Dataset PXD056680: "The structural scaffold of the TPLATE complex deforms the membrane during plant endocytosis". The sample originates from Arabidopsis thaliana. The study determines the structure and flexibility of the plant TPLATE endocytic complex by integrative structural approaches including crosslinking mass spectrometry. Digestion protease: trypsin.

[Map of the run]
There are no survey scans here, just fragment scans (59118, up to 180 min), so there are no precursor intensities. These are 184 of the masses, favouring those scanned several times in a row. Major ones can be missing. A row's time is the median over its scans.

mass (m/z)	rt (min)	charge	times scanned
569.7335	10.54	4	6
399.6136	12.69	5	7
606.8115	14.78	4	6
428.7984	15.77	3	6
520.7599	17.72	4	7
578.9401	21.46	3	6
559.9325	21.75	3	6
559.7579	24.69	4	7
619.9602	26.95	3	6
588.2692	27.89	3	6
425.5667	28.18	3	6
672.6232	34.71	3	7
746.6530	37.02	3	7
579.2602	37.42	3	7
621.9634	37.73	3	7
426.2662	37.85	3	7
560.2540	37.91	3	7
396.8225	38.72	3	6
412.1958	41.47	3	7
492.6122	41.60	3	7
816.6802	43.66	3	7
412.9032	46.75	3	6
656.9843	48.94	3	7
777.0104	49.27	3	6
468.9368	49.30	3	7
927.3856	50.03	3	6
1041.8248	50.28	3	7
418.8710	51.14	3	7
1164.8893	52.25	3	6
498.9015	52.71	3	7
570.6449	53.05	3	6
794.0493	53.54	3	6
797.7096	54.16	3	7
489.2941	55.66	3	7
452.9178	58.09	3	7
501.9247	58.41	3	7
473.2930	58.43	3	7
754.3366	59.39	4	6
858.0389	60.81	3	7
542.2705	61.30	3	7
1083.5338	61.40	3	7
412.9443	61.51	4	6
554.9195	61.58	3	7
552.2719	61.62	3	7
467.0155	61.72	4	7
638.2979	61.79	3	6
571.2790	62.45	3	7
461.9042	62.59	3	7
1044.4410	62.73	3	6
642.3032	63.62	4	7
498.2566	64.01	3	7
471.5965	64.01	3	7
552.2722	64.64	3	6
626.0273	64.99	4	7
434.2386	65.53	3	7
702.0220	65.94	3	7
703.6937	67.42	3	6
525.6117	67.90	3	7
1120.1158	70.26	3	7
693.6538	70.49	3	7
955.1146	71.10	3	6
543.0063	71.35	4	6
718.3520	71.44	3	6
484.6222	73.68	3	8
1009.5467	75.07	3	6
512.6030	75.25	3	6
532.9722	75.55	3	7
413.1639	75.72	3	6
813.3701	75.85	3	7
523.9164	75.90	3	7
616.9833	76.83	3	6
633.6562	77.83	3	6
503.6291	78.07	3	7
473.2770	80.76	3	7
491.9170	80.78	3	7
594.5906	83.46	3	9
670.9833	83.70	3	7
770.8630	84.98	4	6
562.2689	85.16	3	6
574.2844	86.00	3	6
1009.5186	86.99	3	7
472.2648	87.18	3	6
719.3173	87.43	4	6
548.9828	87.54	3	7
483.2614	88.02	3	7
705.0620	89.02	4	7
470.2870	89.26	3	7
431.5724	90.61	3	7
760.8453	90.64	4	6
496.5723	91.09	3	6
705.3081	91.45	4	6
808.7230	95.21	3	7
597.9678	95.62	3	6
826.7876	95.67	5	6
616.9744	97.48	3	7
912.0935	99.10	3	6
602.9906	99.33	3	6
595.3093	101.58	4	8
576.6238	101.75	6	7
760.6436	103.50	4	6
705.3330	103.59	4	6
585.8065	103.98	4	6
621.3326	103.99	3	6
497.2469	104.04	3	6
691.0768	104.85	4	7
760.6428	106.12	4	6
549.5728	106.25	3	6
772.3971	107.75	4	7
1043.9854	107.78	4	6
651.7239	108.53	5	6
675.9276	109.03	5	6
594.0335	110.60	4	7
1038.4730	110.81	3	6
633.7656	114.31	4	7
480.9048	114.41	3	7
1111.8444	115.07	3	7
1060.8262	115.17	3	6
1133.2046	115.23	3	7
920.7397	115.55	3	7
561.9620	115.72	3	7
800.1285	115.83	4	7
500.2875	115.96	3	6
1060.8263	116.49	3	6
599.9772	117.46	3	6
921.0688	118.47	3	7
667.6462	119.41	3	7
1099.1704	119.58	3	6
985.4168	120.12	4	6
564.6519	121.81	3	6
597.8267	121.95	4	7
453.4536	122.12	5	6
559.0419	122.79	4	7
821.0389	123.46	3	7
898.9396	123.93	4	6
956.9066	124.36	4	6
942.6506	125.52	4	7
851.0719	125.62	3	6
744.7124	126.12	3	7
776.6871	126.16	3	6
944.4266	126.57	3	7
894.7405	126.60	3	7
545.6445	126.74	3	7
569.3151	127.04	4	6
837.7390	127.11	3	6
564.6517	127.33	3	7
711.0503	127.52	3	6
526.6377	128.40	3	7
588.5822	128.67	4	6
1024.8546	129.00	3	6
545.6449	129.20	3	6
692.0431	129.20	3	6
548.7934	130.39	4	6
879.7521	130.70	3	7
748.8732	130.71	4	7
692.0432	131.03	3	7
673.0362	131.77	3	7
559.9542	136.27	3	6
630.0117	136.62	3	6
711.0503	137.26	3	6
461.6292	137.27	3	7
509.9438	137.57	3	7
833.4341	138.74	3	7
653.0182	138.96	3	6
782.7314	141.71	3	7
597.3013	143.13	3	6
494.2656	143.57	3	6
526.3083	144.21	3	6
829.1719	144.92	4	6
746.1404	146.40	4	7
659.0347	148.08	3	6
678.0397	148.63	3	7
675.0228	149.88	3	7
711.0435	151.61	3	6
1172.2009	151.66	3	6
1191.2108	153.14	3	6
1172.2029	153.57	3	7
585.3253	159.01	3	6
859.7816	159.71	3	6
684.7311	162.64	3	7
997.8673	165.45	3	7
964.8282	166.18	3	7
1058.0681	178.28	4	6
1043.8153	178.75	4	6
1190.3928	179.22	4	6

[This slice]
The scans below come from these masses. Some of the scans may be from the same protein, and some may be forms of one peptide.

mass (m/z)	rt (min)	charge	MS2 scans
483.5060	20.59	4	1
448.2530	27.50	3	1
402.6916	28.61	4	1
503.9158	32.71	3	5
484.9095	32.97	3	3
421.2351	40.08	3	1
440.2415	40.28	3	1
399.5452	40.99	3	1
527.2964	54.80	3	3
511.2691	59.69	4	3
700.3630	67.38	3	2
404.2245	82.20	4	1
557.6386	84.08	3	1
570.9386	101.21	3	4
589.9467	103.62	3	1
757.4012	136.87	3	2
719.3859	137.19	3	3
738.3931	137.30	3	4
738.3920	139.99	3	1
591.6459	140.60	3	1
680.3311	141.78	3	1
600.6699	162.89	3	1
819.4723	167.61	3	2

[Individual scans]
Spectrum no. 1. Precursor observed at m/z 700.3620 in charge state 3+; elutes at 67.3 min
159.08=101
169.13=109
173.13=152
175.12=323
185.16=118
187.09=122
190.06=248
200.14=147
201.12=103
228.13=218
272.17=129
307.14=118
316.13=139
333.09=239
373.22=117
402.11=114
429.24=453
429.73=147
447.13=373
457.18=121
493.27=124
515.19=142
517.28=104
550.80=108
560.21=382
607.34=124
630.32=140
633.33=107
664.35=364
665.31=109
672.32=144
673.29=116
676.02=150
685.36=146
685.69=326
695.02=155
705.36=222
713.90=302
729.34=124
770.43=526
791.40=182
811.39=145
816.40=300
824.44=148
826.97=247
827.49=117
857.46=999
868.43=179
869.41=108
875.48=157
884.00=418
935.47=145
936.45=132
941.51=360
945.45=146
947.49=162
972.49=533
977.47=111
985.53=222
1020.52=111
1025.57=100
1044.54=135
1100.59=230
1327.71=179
Annotated peaks: a(1) (190.06), internal-NL-CO (200.14), internal-NL (228.13), y(2) (307.14), b(2) (333.09), y(7) 2+ (429.24), b(3) (447.13), y(4) (517.28), y(9) 2+ (550.80), b(4) (560.21), y(10) 2+ (607.34), y(11) 2+ (664.35), b(5) (673.29), y(12) 2+ (713.90), y(13) 2+ (770.43), y(14) 2+ (826.97), y(7) (857.46), y(15)-NH3 2+ (875.48), y(15) 2+ (884.00), y(16) 2+ (941.51), y(8) (972.49), y(9) (1100.59), y(11) (1327.71)
Match: [+57.0215]-C[+57.0215]DNLLVNLKDPSRPIC[+57.0215]K
Posterior probability: 0.90
Source protein: RAF-like serine/threonine-protein kinase 20 (RAF20, Q9SAJ2)

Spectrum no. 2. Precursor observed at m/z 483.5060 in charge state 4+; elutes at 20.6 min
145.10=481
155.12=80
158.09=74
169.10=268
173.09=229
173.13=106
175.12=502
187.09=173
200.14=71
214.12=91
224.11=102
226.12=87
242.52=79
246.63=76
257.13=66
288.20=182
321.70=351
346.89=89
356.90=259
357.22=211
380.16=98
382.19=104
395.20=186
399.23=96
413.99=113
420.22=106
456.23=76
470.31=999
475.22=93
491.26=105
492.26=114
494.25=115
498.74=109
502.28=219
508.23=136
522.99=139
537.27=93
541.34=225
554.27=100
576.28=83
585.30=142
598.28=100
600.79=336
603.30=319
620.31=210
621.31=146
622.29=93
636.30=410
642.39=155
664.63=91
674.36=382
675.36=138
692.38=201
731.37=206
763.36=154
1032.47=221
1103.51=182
Annotated peaks: nothing assigned
Match: no peptide assigned

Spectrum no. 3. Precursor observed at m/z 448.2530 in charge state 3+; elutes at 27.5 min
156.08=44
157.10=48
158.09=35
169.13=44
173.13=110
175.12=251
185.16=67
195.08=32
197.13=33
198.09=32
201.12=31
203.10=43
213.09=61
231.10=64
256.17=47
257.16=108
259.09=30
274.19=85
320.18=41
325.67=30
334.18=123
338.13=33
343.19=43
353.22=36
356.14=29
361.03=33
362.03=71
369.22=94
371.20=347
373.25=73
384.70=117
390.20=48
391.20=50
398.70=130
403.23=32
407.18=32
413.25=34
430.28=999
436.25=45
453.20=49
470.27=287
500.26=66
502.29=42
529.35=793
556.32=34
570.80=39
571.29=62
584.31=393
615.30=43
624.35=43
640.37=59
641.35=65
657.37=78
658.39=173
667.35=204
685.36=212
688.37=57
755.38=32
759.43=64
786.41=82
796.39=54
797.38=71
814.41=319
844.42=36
Annotated peaks: internal-VG (157.10), y(1)-NH3 (158.09), y(1) (175.12), internal-TE-CO (203.10), internal-TE-H2O (213.09), internal-TE (231.10), internal-VGV (256.17), y(2)-NH3 (257.16), y(2) (274.19), b(6)-H2O 2+ (334.18), b(6) 2+ (343.19), b(3) (371.20), y(3) (373.25), b(7)-H2O 2+ (398.70), y(4)-NH3 (413.25), y(4) (430.28), b(4) (470.27), y(5) (529.35), a(5) (556.32), b(5) (584.31), y(6)-H2O (640.37), a(6) (657.37), y(6) (658.39), b(6)-H2O (667.35), b(6) (685.36), y(7) (759.43), a(7) (786.41), b(7)-H2O (796.39), b(7)-NH3 (797.38), b(7) (814.41)
Match: RVDVNTEVGVVR
Posterior probability: 0.99
Source protein: DNA-directed RNA polymerase II subunit 2 (NRPB2, P38420)

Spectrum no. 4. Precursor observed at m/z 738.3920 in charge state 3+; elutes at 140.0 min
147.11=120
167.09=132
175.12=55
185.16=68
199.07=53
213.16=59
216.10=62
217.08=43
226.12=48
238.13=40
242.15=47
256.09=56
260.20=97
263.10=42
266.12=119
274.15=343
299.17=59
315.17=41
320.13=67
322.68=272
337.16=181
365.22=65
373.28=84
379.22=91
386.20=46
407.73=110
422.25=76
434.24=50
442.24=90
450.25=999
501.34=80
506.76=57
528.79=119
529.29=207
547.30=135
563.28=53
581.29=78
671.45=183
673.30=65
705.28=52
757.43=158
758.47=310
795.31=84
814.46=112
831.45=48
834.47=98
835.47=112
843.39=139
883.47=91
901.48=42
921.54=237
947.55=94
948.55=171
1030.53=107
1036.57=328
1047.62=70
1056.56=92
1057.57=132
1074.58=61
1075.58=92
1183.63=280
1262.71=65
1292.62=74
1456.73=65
Annotated peaks: y(1) (147.11), a(1) (167.09), internal-SE-H2O (199.07), internal-SE (217.08), a(2) (238.13), internal-LQ (242.15), y(2) (260.20), internal-FD (263.10), b(2) (266.12), b(5) 2+ (274.15), internal-GLQ (299.17), b(6) 2+ (322.68), b(3) (337.16), internal-PPLG (365.22), y(3) (373.28), b(7) 2+ (379.22), internal-SGLQ (386.20), b(8) 2+ (407.73), a(4) (422.25), b(9)-H2O 2+ (442.24), b(4) (450.25), y(4) (501.34), b(10)-H2O 2+ (506.76), b(5)-H2O (529.29), b(5) (547.30), internal-PPLGSE (581.29), y(6) (671.45), b(7) (757.43), y(7) (758.47), b(8) (814.46), b(9)-H2O (883.47), b(9) (901.48), y(8) (921.54), b(10) (1030.53), y(9) (1036.57), y(10) (1183.63), b(12) (1292.62), y(13) (1456.73)
Match: [+57.0215]-HAALPPLGSEFDYSGLQIIK
Posterior probability: 0.40
Other contenders: H[+57.0215]AALPPLGSEFDYSGLQIIK, 0.30; something unlisted, 0.30
Same sequence; the site is what is uncertain.
Source protein: RAF-like serine/threonine-protein kinase 20 (RAF20, Q9SAJ2), if the peptide is right

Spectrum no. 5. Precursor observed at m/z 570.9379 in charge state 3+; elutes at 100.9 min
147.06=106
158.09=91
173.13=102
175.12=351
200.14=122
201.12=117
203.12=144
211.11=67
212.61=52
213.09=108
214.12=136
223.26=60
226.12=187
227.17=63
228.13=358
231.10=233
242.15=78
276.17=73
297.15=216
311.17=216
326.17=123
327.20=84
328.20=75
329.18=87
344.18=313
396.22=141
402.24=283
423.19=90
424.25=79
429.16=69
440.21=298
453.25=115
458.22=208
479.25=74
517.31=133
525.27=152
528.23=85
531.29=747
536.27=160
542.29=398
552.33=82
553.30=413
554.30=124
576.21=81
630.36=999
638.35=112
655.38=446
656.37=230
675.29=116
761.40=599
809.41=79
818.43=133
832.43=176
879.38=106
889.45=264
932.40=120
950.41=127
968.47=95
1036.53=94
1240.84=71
Annotated peaks: y(1)-NH3 (158.09), a(2) (173.13), y(1) (175.12), b(2) (201.12), y(3) (402.24), b(5)-H2O (528.23), y(4) (531.29), y(5) (630.36), b(6) (675.29), y(6) (761.40), y(7) (832.43), b(8) (879.38), y(8) (889.45), b(9)-H2O (932.40), b(9) (950.41), y(9) (1036.53)
Match: VTESEEFGAMVENLR
Posterior probability: 0.99
Source protein: RAF-like serine/threonine-protein kinase 20 (RAF20, Q9SAJ2)

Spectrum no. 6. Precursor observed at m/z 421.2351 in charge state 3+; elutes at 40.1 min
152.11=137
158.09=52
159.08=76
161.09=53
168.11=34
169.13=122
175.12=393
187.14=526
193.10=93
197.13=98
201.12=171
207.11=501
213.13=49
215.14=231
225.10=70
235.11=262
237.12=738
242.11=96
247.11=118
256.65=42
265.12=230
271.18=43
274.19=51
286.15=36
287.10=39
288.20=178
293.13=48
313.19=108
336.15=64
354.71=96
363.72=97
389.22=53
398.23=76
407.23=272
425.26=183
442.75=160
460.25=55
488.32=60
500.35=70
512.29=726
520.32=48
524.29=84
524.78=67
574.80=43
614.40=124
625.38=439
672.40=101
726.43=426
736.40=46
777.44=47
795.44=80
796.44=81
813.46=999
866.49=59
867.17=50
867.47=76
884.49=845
Annotated peaks: y(1)-NH3 (158.09), internal-AS (159.08), y(1) (175.12), a(2) (187.14), b(2)-H2O (197.13), internal-LS (201.12), internal-YA-CO (207.11), y(3) 2+ (213.13), b(2) (215.14), internal-SH (225.10), internal-YA (235.11), internal-TY-CO (237.12), internal-TY-H2O (247.11), y(4) 2+ (256.65), internal-TY (265.12), y(2)-NH3 (271.18), y(2) (288.20), y(5) 2+ (313.19), internal-TYA (336.15), y(6)-H2O 2+ (354.71), y(6) 2+ (363.72), y(7)-H2O 2+ (398.23), y(7) 2+ (407.23), y(3) (425.26), y(8) 2+ (442.75), y(4) (512.29), y(9) 2+ (524.29), y(10) 2+ (574.80), y(5) (625.38), y(6) (726.43), y(7)-H2O (795.44), y(7)-NH3 (796.44), y(7) (813.46), y(8)-H2O (866.49), y(8)-NH3 (867.47), y(8) (884.49)
Match: LTYASTLSHLR
Posterior probability: 0.99
Source protein: DNA-directed RNA polymerase II subunit 2 (NRPB2, P38420)

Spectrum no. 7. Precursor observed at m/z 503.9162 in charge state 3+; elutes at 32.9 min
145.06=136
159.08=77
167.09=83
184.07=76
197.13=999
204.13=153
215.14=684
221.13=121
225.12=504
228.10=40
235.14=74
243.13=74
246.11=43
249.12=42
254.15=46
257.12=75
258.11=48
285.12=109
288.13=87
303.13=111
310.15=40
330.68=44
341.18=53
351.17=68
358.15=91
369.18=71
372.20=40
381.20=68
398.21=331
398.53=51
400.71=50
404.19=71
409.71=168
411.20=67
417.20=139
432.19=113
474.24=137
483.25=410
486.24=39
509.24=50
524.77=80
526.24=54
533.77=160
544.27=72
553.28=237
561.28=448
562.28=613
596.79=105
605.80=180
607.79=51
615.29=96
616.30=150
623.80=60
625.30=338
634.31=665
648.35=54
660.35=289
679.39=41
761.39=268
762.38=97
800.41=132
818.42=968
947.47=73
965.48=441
Annotated peaks: internal-GS (145.06), internal-GT (159.08), y(2) (204.13), a(2) (215.14), internal-TF-CO (221.13), b(2)-H2O (225.12), internal-SGT-H2O (228.10), b(2) (243.13), internal-SGT (246.11), internal-TF (249.12), internal-GSGT (303.13), y(5) 2+ (330.68), internal-YH[+57.0215] (358.15), b(4)-H2O (369.18), y(6)-H2O 2+ (372.20), y(6) 2+ (381.20), y(3) (398.21), y(7)-H2O 2+ (400.71), y(7) 2+ (409.71), y(8)-H2O 2+ (474.24), y(8) 2+ (483.25), y(9)-H2O 2+ (524.77), y(9) 2+ (533.77), y(10)-H2O 2+ (553.28), y(4) (561.28), y(10) 2+ (562.28), y(11)-H2O 2+ (596.79), y(11) 2+ (605.80), y(12)-H2O 2+ (625.30), y(12) 2+ (634.31), y(5) (660.35), y(6) (761.39), y(7)-H2O (800.41), y(7) (818.42), y(8)-H2O (947.47), y(8) (965.48)
Match: ELGSGTFGTVYH[+57.0215]GK
Posterior probability: 0.75
Other contenders: something unlisted, 0.25
Source protein: RAF-like serine/threonine-protein kinase 20 (RAF20, Q9SAJ2) (or a close relative), if the peptide is right

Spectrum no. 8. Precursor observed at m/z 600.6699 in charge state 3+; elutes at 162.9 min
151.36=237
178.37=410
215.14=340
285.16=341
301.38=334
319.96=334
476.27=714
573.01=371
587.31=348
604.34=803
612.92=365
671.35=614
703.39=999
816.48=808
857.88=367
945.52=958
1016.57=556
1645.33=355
Annotated peaks: internal-TL (215.14), b(3) (285.16), y(4) (476.27), y(5)-NH3 (587.31), y(5) (604.34), b(6) (671.35), y(6) (703.39), y(7) (816.48), y(8) (945.52), y(9) (1016.57)
Match: VNALLC[+57.0215]LAELVQTLDK
Posterior probability: 0.99
Source protein: SCY1-like protein 2 A (SCYL2A, F4I313) (or a close relative)

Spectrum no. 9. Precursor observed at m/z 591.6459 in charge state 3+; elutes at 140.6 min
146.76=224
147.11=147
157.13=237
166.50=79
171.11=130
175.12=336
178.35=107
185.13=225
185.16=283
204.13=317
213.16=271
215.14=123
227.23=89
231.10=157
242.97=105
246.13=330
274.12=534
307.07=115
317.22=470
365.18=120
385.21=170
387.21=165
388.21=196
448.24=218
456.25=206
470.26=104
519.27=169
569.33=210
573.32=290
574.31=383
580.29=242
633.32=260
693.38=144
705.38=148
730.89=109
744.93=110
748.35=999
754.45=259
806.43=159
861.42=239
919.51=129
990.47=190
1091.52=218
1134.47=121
Annotated peaks: a(2) (157.13), y(1) (175.12), b(2) (185.13), internal-IGDV (385.21), y(3) (448.24), b(5) (470.26), y(4) (519.27), b(6) (569.33), y(5) (633.32), y(6) (748.35), y(7) (861.42), y(8) (990.47), y(9) (1091.52)
Match: LAIGDVITEIDNAC[+57.0215]IR
Posterior probability: 0.99
Source protein: hypothetical protein (AT9943_LOCUS15273, A0A7G2EYQ5)

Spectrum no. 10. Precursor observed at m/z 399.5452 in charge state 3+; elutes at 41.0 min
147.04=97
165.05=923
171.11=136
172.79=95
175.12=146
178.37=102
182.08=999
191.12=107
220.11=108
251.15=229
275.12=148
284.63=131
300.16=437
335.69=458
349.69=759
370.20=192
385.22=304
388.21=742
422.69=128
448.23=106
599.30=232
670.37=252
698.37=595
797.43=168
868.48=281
Annotated peaks: internal-VA (171.11), y(1) (182.08), b(2) (251.15), internal-HH (275.12), b(5) 2+ (300.16), b(6) 2+ (349.69), b(3)-H2O (370.20), b(3) (388.21), internal-HPNV (448.23), b(5) (599.30), a(6) (670.37), b(6) (698.37), b(7) (797.43), b(8) (868.48)
Match: LHHPNVVAFY
Posterior probability: 0.99
Source protein: RAF-like serine/threonine-protein kinase 20 (RAF20, Q9SAJ2)

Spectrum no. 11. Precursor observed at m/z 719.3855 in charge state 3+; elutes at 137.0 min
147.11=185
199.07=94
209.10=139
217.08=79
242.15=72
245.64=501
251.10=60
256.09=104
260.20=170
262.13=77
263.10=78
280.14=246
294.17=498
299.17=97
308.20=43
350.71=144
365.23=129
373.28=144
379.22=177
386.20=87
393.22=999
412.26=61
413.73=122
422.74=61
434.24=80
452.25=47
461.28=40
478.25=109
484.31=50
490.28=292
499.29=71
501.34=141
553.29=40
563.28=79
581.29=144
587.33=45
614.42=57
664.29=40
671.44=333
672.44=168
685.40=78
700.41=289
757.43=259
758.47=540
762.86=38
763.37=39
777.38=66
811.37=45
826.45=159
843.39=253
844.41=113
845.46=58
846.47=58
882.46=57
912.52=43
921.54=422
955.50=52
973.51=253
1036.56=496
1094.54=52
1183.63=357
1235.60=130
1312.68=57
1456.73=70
Annotated peaks: y(1) (147.11), internal-SE-H2O (199.07), b(2) (209.10), internal-SE (217.08), internal-LQ (242.15), b(5) 2+ (245.64), internal-YS (251.10), y(2) (260.20), b(3)-H2O (262.13), internal-FD (263.10), b(3) (280.14), b(6) 2+ (294.17), internal-GLQ (299.17), internal-LPP (308.20), b(7) 2+ (350.71), a(4) (365.23), y(3) (373.28), b(8) 2+ (379.22), internal-SGLQ (386.20), b(4) (393.22), internal-GLQI (412.26), b(9)-H2O 2+ (413.73), b(9) 2+ (422.74), internal-PPLGS (452.25), b(10)-H2O 2+ (478.25), y(4)-NH3 (484.31), b(5) (490.28), y(4) (501.34), internal-PPLGSE (581.29), b(6) (587.33), y(5) (614.42), y(6) (671.44), b(7) (700.41), b(8) (757.43), y(7) (758.47), b(15)-H2O 2+ (762.86), b(15)-H2O 2+ isotope (763.37), b(9)-H2O (826.45), y(16) 2+ (882.46), y(8) (921.54), b(10)-H2O (955.50), b(10) (973.51), y(9) (1036.56), y(10) (1183.63), b(12) (1235.60), y(11) (1312.68), y(13) (1456.73)
Match: HAALPPLGSEFDYSGLQIIK
Posterior probability: 0.99
Source protein: RAF-like serine/threonine-protein kinase 20 (RAF20, Q9SAJ2)

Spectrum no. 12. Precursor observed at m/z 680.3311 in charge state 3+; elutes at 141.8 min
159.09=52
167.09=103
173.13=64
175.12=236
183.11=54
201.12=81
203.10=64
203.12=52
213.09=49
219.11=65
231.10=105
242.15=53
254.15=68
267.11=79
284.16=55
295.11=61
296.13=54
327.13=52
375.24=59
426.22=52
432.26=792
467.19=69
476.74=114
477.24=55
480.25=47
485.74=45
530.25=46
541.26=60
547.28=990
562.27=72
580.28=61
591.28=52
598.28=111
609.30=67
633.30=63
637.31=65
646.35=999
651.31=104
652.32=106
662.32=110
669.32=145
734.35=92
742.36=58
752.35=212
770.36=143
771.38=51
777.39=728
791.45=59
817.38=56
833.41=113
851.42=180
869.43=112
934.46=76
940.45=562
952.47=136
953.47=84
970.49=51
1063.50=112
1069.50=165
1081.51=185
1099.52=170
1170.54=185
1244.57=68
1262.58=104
Annotated peaks: internal-TV-CO (173.13), y(1) (175.12), internal-TV-H2O (183.11), internal-TV (201.12), internal-TE-CO (203.10), internal-TE-H2O (213.09), internal-TE (231.10), internal-YM-CO (267.11), internal-YM (295.11), b(4) (327.13), y(3) (375.24), y(4) (432.26), b(6)-H2O (467.19), y(5) (547.28), b(7)-H2O (580.28), b(7) (598.28), y(6) (646.35), b(8)-H2O (651.31), b(8) (669.32), b(9)-H2O (752.35), b(9) (770.36), y(7) (777.39), b(10)-H2O (851.42), b(10) (869.43), y(8) (940.45), b(11)-H2O (952.47), y(19)-H2O 2+ (953.47), b(11) (970.49), y(9) (1069.50), b(12)-H2O (1081.51), b(12) (1099.52), y(10) (1170.54), b(13)-H2O (1244.57), b(13) (1262.58)
Match: DGPGGTLATVTEYMVDGSLR
Posterior probability: 0.99
Source protein: RAF-like serine/threonine-protein kinase 20 (RAF20, Q9SAJ2)

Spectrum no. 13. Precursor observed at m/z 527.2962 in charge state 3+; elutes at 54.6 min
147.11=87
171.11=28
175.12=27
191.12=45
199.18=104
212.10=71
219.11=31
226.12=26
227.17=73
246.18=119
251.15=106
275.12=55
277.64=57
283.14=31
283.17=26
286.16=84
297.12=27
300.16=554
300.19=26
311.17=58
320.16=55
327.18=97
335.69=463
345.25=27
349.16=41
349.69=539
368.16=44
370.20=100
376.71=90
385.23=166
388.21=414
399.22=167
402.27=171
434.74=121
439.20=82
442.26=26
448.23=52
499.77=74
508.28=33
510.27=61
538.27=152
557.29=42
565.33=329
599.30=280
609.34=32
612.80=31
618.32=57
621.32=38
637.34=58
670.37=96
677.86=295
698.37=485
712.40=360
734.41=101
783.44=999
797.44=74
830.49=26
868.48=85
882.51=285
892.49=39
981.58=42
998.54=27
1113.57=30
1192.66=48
Against scan 10, the neutral mass is about 383.25 Da heavier. Shared peaks include that scan's b(2), b(3), b(5), b(5) 2+, b(6), b(6) 2+, b(7) and b(8). Shifted by that mass: scan 10's y(1) to 565.33 (y(5) here).
Annotated peaks: y(1) (147.11), internal-VA (171.11), internal-AF-CO (191.12), internal-PN (212.10), internal-AF (219.11), y(2) (246.18), b(2) (251.15), internal-HH (275.12), y(5) 2+ (283.17), b(5) 2+ (300.16), internal-PNV (311.17), internal-YGV (320.16), y(3) (345.25), internal-HPN (349.16), b(6) 2+ (349.69), internal-FYG (368.16), b(3)-H2O (370.20), b(3) (388.21), b(7) 2+ (399.22), y(4) (402.27), b(8) 2+ (434.74), internal-AFYG (439.20), internal-HPNV (448.23), b(9) 2+ (508.28), y(5) (565.33), b(5) (599.30), b(11) 2+ (618.32), a(6) (670.37), b(6) (698.37), y(6) (712.40), y(7) (783.44), b(7) (797.44), b(8) (868.48), y(8) (882.51), y(9) (981.58)
Match: LHHPNVVAFYGVVK
Posterior probability: 0.99
Source protein: RAF-like serine/threonine-protein kinase 20 (RAF20, Q9SAJ2)

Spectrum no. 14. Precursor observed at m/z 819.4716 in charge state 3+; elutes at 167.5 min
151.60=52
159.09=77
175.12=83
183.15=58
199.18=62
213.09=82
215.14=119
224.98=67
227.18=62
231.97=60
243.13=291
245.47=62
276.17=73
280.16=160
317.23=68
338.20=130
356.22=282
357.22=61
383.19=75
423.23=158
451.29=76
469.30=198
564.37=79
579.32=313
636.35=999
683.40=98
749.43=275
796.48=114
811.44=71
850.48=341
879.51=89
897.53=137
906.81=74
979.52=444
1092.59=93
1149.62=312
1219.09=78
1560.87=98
Annotated peaks: y(1) (175.12), internal-LL-CO (199.18), a(2) (215.14), internal-LL (227.18), b(2) (243.13), y(2) (276.17), b(3)-H2O (338.20), b(3) (356.22), y(3) (423.23), b(4)-H2O (451.29), b(4) (469.30), b(5)-H2O (564.37), y(5) (579.32), y(6) (636.35), y(7) (749.43), b(7) (796.48), y(8) (850.48), b(8)-H2O (879.51), b(8) (897.53), y(9) (979.52), y(11) (1149.62)
Match: ELLLLDVTPLSLGIETLGGVFTR
Posterior probability: 0.99
Source protein: Heat shock 70 kDa protein 10, mitochondrial (HSP70-10, Q9LDZ0)

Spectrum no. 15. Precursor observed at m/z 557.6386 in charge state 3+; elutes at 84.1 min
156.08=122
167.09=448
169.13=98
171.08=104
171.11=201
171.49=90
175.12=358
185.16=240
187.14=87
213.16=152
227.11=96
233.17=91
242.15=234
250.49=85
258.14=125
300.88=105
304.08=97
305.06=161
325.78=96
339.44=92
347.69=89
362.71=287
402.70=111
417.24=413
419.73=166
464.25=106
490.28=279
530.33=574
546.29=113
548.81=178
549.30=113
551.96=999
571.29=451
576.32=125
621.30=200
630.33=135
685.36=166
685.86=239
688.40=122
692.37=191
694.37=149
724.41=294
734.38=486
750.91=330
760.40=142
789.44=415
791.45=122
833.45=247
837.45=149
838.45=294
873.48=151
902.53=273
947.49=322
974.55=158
Annotated peaks: y(1) (175.12), internal-LV-CO (185.16), internal-LV (213.16), b(2)-NH3 (227.11), y(5) 2+ (362.71), y(3) (417.24), y(6) 2+ (419.73), y(4) (530.33), parent-NH3 3+ (551.96), b(9) 2+ (571.29), y(9) 2+ (576.32), b(5) (621.30), y(5) (724.41), b(6) (734.38), b(7) (833.45), y(6) (838.45), b(8) (947.49)
Match: SRFETLVNH[+57.0215]LIER
Posterior probability: 0.90
Source protein: Heat shock 70 kDa protein 10, mitochondrial (HSP70-10, Q9LDZ0)

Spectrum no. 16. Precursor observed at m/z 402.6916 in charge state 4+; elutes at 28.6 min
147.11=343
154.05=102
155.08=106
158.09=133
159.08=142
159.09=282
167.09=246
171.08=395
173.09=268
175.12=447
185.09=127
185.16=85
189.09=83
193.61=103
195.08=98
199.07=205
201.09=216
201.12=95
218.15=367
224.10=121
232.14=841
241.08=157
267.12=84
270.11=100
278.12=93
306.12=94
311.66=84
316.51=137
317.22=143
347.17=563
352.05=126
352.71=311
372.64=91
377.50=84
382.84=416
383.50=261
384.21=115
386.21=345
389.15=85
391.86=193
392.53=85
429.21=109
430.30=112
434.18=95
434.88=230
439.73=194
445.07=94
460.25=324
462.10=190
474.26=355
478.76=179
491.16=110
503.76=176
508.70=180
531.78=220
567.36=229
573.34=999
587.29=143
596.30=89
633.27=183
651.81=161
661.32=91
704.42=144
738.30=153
Annotated peaks: y(1) (147.11), imm. W (159.09), a(2) (189.09), b(2)-H2O (199.07), y(2)-NH3 (201.12), y(2) (218.15), b(3)-H2O (270.11), y(8) 3+ (316.51), y(3) (317.22), y(6) 2+ (352.71), y(4) (430.30), y(8) 2+ (474.26), y(9) 2+ (531.78), y(5) (567.36), y(10)-H2O 2+ (587.29), y(10) 2+ (596.30), y(11)-H2O 2+ (651.81), y(6) (704.42)
Match: ESAEEDGWHHLVAK
Posterior probability: 0.99
Source protein: DNA-directed RNA polymerase II subunit 2 (NRPB2, P38420)

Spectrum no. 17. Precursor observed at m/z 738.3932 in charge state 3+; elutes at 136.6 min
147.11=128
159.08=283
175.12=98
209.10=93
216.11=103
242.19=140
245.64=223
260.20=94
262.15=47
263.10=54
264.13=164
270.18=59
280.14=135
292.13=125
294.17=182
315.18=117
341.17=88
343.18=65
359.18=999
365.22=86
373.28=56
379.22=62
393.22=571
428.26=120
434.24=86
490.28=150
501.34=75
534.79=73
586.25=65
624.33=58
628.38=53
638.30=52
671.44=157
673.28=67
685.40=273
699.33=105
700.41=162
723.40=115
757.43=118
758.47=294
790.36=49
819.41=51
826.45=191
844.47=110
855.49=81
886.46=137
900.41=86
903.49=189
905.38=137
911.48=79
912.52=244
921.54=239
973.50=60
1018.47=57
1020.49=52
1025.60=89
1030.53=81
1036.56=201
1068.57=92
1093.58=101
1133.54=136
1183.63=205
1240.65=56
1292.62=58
Relative to scan 11, the neutral mass is about 57.02 Da heavier. Shared peaks include that scan's y(2), y(3), y(4), y(6), y(7), y(8), y(9) and y(10). Moved by the same mass: scan 11's b(10) to 1030.53, b(12) to 1292.62.
Annotated peaks: y(1) (147.11), b(2) (209.10), y(2)-H2O (242.19), b(5) 2+ (245.64), y(2) (260.20), internal-FD (263.10), b(3) (280.14), b(6) 2+ (294.17), y(3) (373.28), b(8) 2+ (379.22), b(4) (393.22), b(5) (490.28), y(4) (501.34), y(6) (671.44), b(7) (700.41), b(8) (757.43), y(7) (758.47), b(9)-H2O (826.45), b(9) (844.47), y(8) (921.54), b(10) (1030.53), y(9) (1036.56), y(10) (1183.63), b(12) (1292.62)
Match: HAALPPLGSE[+57.0215]FDYSGLQIIK
Posterior probability: 0.70
Other contenders: HAALPPLGSEFD[+57.0215]YSGLQIIK, 0.05; something unlisted, 0.25
Same sequence; the site is what is uncertain.
Source protein: RAF-like serine/threonine-protein kinase 20 (RAF20, Q9SAJ2), if the peptide is right

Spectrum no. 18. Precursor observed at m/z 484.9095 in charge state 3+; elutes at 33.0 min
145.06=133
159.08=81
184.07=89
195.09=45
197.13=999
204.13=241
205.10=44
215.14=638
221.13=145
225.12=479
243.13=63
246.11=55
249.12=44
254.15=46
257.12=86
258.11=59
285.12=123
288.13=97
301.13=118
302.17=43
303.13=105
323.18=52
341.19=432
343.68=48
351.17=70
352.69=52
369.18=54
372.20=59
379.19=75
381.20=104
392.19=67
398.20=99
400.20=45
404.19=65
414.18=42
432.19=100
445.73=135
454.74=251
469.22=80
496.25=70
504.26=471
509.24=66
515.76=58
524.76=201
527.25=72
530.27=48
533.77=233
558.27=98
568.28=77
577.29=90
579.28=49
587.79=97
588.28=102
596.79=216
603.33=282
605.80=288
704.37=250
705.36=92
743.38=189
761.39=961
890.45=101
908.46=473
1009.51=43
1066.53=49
Annotated peaks: internal-GS (145.06), internal-GT (159.08), internal-HG (195.09), y(2) (204.13), internal-FG (205.10), a(2) (215.14), internal-TF-CO (221.13), b(2)-H2O (225.12), b(2) (243.13), internal-SGT (246.11), internal-TF (249.12), internal-YH (301.13), y(5) 2+ (302.17), internal-GSGT (303.13), y(3)-H2O (323.18), y(3) (341.19), y(6)-H2O 2+ (343.68), y(6) 2+ (352.69), b(4)-H2O (369.18), y(7)-H2O 2+ (372.20), y(7) 2+ (381.20), internal-VYH (400.20), y(8)-H2O 2+ (445.73), y(8) 2+ (454.74), y(9)-H2O 2+ (496.25), y(4) (504.26), y(10)-H2O 2+ (524.76), b(6)-H2O (527.25), y(10) 2+ (533.77), y(11)-H2O 2+ (568.28), y(11) 2+ (577.29), y(12)-H2O 2+ (596.79), y(5) (603.33), y(12) 2+ (605.80), y(6) (704.37), y(7)-H2O (743.38), y(7) (761.39), y(8)-H2O (890.45), y(8) (908.46), y(9) (1009.51), y(10) (1066.53)
Match: ELGSGTFGTVYHGK
Posterior probability: 0.99
Source protein: RAF-like serine/threonine-protein kinase 20 (RAF20, Q9SAJ2) (or a close relative)

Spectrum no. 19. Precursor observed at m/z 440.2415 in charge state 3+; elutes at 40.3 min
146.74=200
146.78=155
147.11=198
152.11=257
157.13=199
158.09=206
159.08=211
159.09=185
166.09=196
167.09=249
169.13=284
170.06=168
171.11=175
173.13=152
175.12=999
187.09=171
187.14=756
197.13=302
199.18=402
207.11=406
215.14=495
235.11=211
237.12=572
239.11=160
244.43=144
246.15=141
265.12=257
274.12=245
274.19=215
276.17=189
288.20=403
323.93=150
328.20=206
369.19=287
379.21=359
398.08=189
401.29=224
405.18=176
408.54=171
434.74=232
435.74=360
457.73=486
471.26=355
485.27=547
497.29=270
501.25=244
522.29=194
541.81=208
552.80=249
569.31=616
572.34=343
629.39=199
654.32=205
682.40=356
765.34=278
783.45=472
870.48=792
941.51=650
Relative to scan 6, this peptide measures about 57.02 Da heavier. The peaks in common include that scan's b(2), y(1) and y(2). Moved by the same mass, divided by the ion's charge: that scan's y(4) to 569.31, y(5) to 682.40, y(6) to 783.45, y(7) to 870.48, y(7) 2+ to 435.74.
Annotated peaks: y(1)-NH3 (158.09), y(1) (175.12), a(2) (187.14), b(2)-H2O (197.13), b(2) (215.14), y(2) (288.20), y(7) 2+ (435.74), y(8) 2+ (471.26), y(4) (569.31), y(5) (682.40), y(6) (783.45), y(7) (870.48), y(8) (941.51)
Match: LTYASTLSH[+57.0215]LR
Posterior probability: 0.75
Other contenders: something unlisted, 0.25
Source protein: DNA-directed RNA polymerase II subunit 2 (NRPB2, P38420), if the peptide is right

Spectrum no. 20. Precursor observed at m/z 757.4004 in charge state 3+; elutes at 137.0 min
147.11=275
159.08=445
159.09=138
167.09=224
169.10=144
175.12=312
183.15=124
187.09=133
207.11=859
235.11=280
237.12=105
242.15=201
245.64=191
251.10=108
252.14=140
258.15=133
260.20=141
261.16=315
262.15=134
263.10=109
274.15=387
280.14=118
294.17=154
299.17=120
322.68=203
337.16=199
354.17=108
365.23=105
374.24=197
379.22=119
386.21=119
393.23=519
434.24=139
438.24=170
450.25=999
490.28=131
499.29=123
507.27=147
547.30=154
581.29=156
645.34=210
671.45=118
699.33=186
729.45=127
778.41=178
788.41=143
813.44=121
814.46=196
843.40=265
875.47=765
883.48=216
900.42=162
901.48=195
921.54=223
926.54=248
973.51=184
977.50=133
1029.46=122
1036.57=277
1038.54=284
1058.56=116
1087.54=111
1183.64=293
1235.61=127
Relative to scan 11, this peptide measures about 114.04 Da heavier. Recurring here: that scan's b(3), b(4), b(5), b(5) 2+, b(6) 2+, b(8) 2+, b(10) and b(12). Moved by the same mass: that scan's y(1) to 261.16 (y(2) here), y(2) to 374.24 (y(3) here).
Annotated peaks: b(5) 2+ (245.64), y(2) (261.16), b(3) (280.14), b(6) 2+ (294.17), y(3) (374.24), b(8) 2+ (379.22), b(4) (393.23), b(5) (490.28), b(10) (973.51), y(20)-NH3 2+ (1058.56), b(12) (1235.61)
Match: HAALPPLGSEFDYSGLQIIKN
Posterior probability: 0.90
Source protein: RAF-like serine/threonine-protein kinase 20 (RAF20, Q9SAJ2)

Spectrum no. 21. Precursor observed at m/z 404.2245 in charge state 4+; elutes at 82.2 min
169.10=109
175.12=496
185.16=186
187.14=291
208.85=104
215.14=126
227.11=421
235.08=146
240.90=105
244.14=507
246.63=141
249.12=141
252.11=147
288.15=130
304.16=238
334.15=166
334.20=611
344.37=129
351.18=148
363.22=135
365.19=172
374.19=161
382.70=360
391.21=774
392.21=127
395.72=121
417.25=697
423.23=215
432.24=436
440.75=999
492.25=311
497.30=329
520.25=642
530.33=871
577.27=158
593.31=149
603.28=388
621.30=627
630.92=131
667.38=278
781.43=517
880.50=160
Relative to scan 15, the neutral mass is about 57.03 Da lighter. The peaks in common include that scan's b(5), y(1), y(3) and y(4). Shifted by that mass, divided by the ion's charge: scan 15's y(5) to 667.38, y(5) 2+ to 334.20, y(6) to 781.43.
Annotated peaks: y(1) (175.12), internal-TL-CO (187.14), internal-TL (215.14), b(2)-NH3 (227.11), b(2) (244.14), internal-NH (252.11), y(2) (304.16), y(5) 2+ (334.20), internal-VNH (351.18), a(3) (363.22), y(6)-NH3 2+ (382.70), b(3) (391.21), y(3) (417.25), y(7)-NH3 2+ (432.24), y(7) 2+ (440.75), a(4) (492.25), y(8) 2+ (497.30), b(4) (520.25), y(4) (530.33), b(5)-H2O (603.28), b(5) (621.30), y(5) (667.38), y(6) (781.43), y(7) (880.50)
Match: SRFETLVNHLIER
Posterior probability: 0.99
Source protein: Heat shock 70 kDa protein 10, mitochondrial (HSP70-10, Q9LDZ0)

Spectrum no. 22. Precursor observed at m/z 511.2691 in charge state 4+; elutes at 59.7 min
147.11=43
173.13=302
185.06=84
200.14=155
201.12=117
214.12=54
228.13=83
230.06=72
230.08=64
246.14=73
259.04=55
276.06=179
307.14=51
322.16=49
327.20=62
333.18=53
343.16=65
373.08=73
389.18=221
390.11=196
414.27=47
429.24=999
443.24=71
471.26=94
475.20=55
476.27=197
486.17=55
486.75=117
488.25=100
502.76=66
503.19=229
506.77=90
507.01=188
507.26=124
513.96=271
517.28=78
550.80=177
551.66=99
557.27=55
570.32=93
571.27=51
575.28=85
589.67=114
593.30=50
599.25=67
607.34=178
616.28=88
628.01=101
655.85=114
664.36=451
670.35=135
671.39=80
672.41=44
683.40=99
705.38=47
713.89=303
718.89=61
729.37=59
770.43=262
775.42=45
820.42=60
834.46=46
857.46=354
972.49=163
Compared with scan 1, the neutral mass is about 57.02 Da lighter. Shared peaks include that scan's y(7), y(7) 2+, y(8), y(9) 2+, y(10) 2+, y(11) 2+, y(12) 2+ and y(13) 2+. Shifted by that mass: scan 1's b(2) to 276.06, b(3) to 390.11, b(4) to 503.19, b(5) to 616.28.
Annotated peaks: y(1) (147.11), internal-NL-CO (200.14), internal-VN (214.12), internal-NL (228.13), internal-DN (230.08), b(2) (276.06), y(2) (307.14), internal-LVN (327.20), internal-DNL (343.16), b(3)-NH3 (373.08), b(3) (390.11), y(7) 2+ (429.24), y(11) 3+ (443.24), internal-NLKD (471.26), a(4) (475.20), y(12) 3+ (476.27), b(4)-NH3 (486.17), y(8) 2+ (486.75), b(4) (503.19), parent-H2O 4+ (506.77), parent-NH3 4+ (507.01), parent-NH3 4+ isotope (507.26), y(13) 3+ (513.96), y(4) (517.28), y(9) 2+ (550.80), y(14) 3+ (551.66), y(15) 3+ (589.67), b(10) 2+ (593.30), b(5)-NH3 (599.25), y(10) 2+ (607.34), b(5) (616.28), y(16) 3+ (628.01), y(11)-NH3 2+ (655.85), y(11) 2+ (664.36), y(12)-NH3 2+ (705.38), y(12) 2+ (713.89), y(13) 2+ (770.43), y(7) (857.46), y(8) (972.49)
Match: C[+57.0215]DNLLVNLKDPSRPIC[+57.0215]K
Posterior probability: 0.99
Source protein: RAF-like serine/threonine-protein kinase 20 (RAF20, Q9SAJ2)

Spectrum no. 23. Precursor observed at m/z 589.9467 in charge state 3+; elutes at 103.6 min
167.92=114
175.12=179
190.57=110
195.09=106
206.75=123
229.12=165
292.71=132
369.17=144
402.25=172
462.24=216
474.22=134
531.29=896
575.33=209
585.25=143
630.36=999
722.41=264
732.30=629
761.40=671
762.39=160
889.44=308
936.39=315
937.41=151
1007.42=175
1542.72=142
Against scan 5, this peptide measures about 57.03 Da heavier. Shared peaks include scan 5's y(1), y(3), y(4), y(5), y(6) and y(8). Shifted by that mass: that scan's b(6) to 732.30, b(8) to 936.39, b(9) to 1007.42.
Annotated peaks: y(1) (175.12), internal-VE (229.12), b(3)-H2O (369.17), y(3) (402.25), b(4) (474.22), y(4) (531.29), b(5)-H2O (585.25), y(5) (630.36), b(6) (732.30), y(6) (761.40), y(8) (889.44), b(8) (936.39), b(9) (1007.42)
Match: [+57.0215]-VTESEEFGAMVENLR
Posterior probability: 0.70
Other contenders: something unlisted, 0.30
Source protein: RAF-like serine/threonine-protein kinase 20 (RAF20, Q9SAJ2), if the peptide is right

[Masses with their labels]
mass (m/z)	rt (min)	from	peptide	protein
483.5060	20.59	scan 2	no label	-
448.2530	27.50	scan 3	RVDVNTEVGVVR	NRPB2
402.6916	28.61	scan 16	ESAEEDGWHHLVAK	NRPB2
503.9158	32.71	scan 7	ELGSGTFGTVYH[+57.0215]GK (uncertain)	RAF20 (or a close relative), if the peptide is right
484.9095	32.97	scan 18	ELGSGTFGTVYHGK	RAF20 (or a close relative)
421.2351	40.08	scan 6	LTYASTLSHLR	NRPB2
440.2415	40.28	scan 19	LTYASTLSH[+57.0215]LR (uncertain)	NRPB2, if the peptide is right
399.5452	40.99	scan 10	LHHPNVVAFY	RAF20
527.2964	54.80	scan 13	LHHPNVVAFYGVVK	RAF20
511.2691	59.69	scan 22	C[+57.0215]DNLLVNLKDPSRPIC[+57.0215]K	RAF20
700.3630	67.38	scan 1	[+57.0215]-C[+57.0215]DNLLVNLKDPSRPIC[+57.0215]K	RAF20
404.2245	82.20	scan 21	SRFETLVNHLIER	HSP70-10
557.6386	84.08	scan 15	SRFETLVNH[+57.0215]LIER	HSP70-10
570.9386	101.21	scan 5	VTESEEFGAMVENLR	RAF20
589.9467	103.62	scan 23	[+57.0215]-VTESEEFGAMVENLR (uncertain)	RAF20, if the peptide is right
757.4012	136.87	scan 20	HAALPPLGSEFDYSGLQIIKN	RAF20
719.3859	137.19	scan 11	HAALPPLGSEFDYSGLQIIK	RAF20
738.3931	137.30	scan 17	HAALPPLGSE[+57.0215]FDYSGLQIIK (uncertain)	RAF20, if the peptide is right
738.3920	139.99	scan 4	[+57.0215]-HAALPPLGSEFDYSGLQIIK (only a guess)	RAF20, if the peptide is right
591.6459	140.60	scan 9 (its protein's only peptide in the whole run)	LAIGDVITEIDNAC[+57.0215]IR	hypothetical protein (A0A7G2EYQ5) (rests on one peptide)
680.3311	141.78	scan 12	DGPGGTLATVTEYMVDGSLR	RAF20
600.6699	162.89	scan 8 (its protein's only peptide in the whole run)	VNALLC[+57.0215]LAELVQTLDK	SCYL2A (or a close relative) (rests on one peptide)
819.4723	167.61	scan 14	ELLLLDVTPLSLGIETLGGVFTR	HSP70-10

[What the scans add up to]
- Scans 1, 5, 10, 11, 12, 13, 18, 20 and 22: 8 peptides of RAF-like serine/threonine-protein kinase 20 (RAF20, Q9SAJ2). These scans cover residues 912-926, 941-961, 969-982, 1022-1055 and 1096-1112 of its 1248 residues. 1 of the peptides could also come from a close relative. Scans 4, 7, 17 and 23 may belong here too.
- Scans 3, 6 and 16: 3 peptides of DNA-directed RNA polymerase II subunit 2 (NRPB2, P38420). These scans cover residues 477-487, 597-608 and 650-663 of its 1188 residues. Scan 19 may belong here too.
- Scans 14, 15 and 21: 2 peptides of Heat shock 70 kDa protein 10, mitochondrial (HSP70-10, Q9LDZ0). These scans cover residues 352-364 and 437-459 of its 682 residues.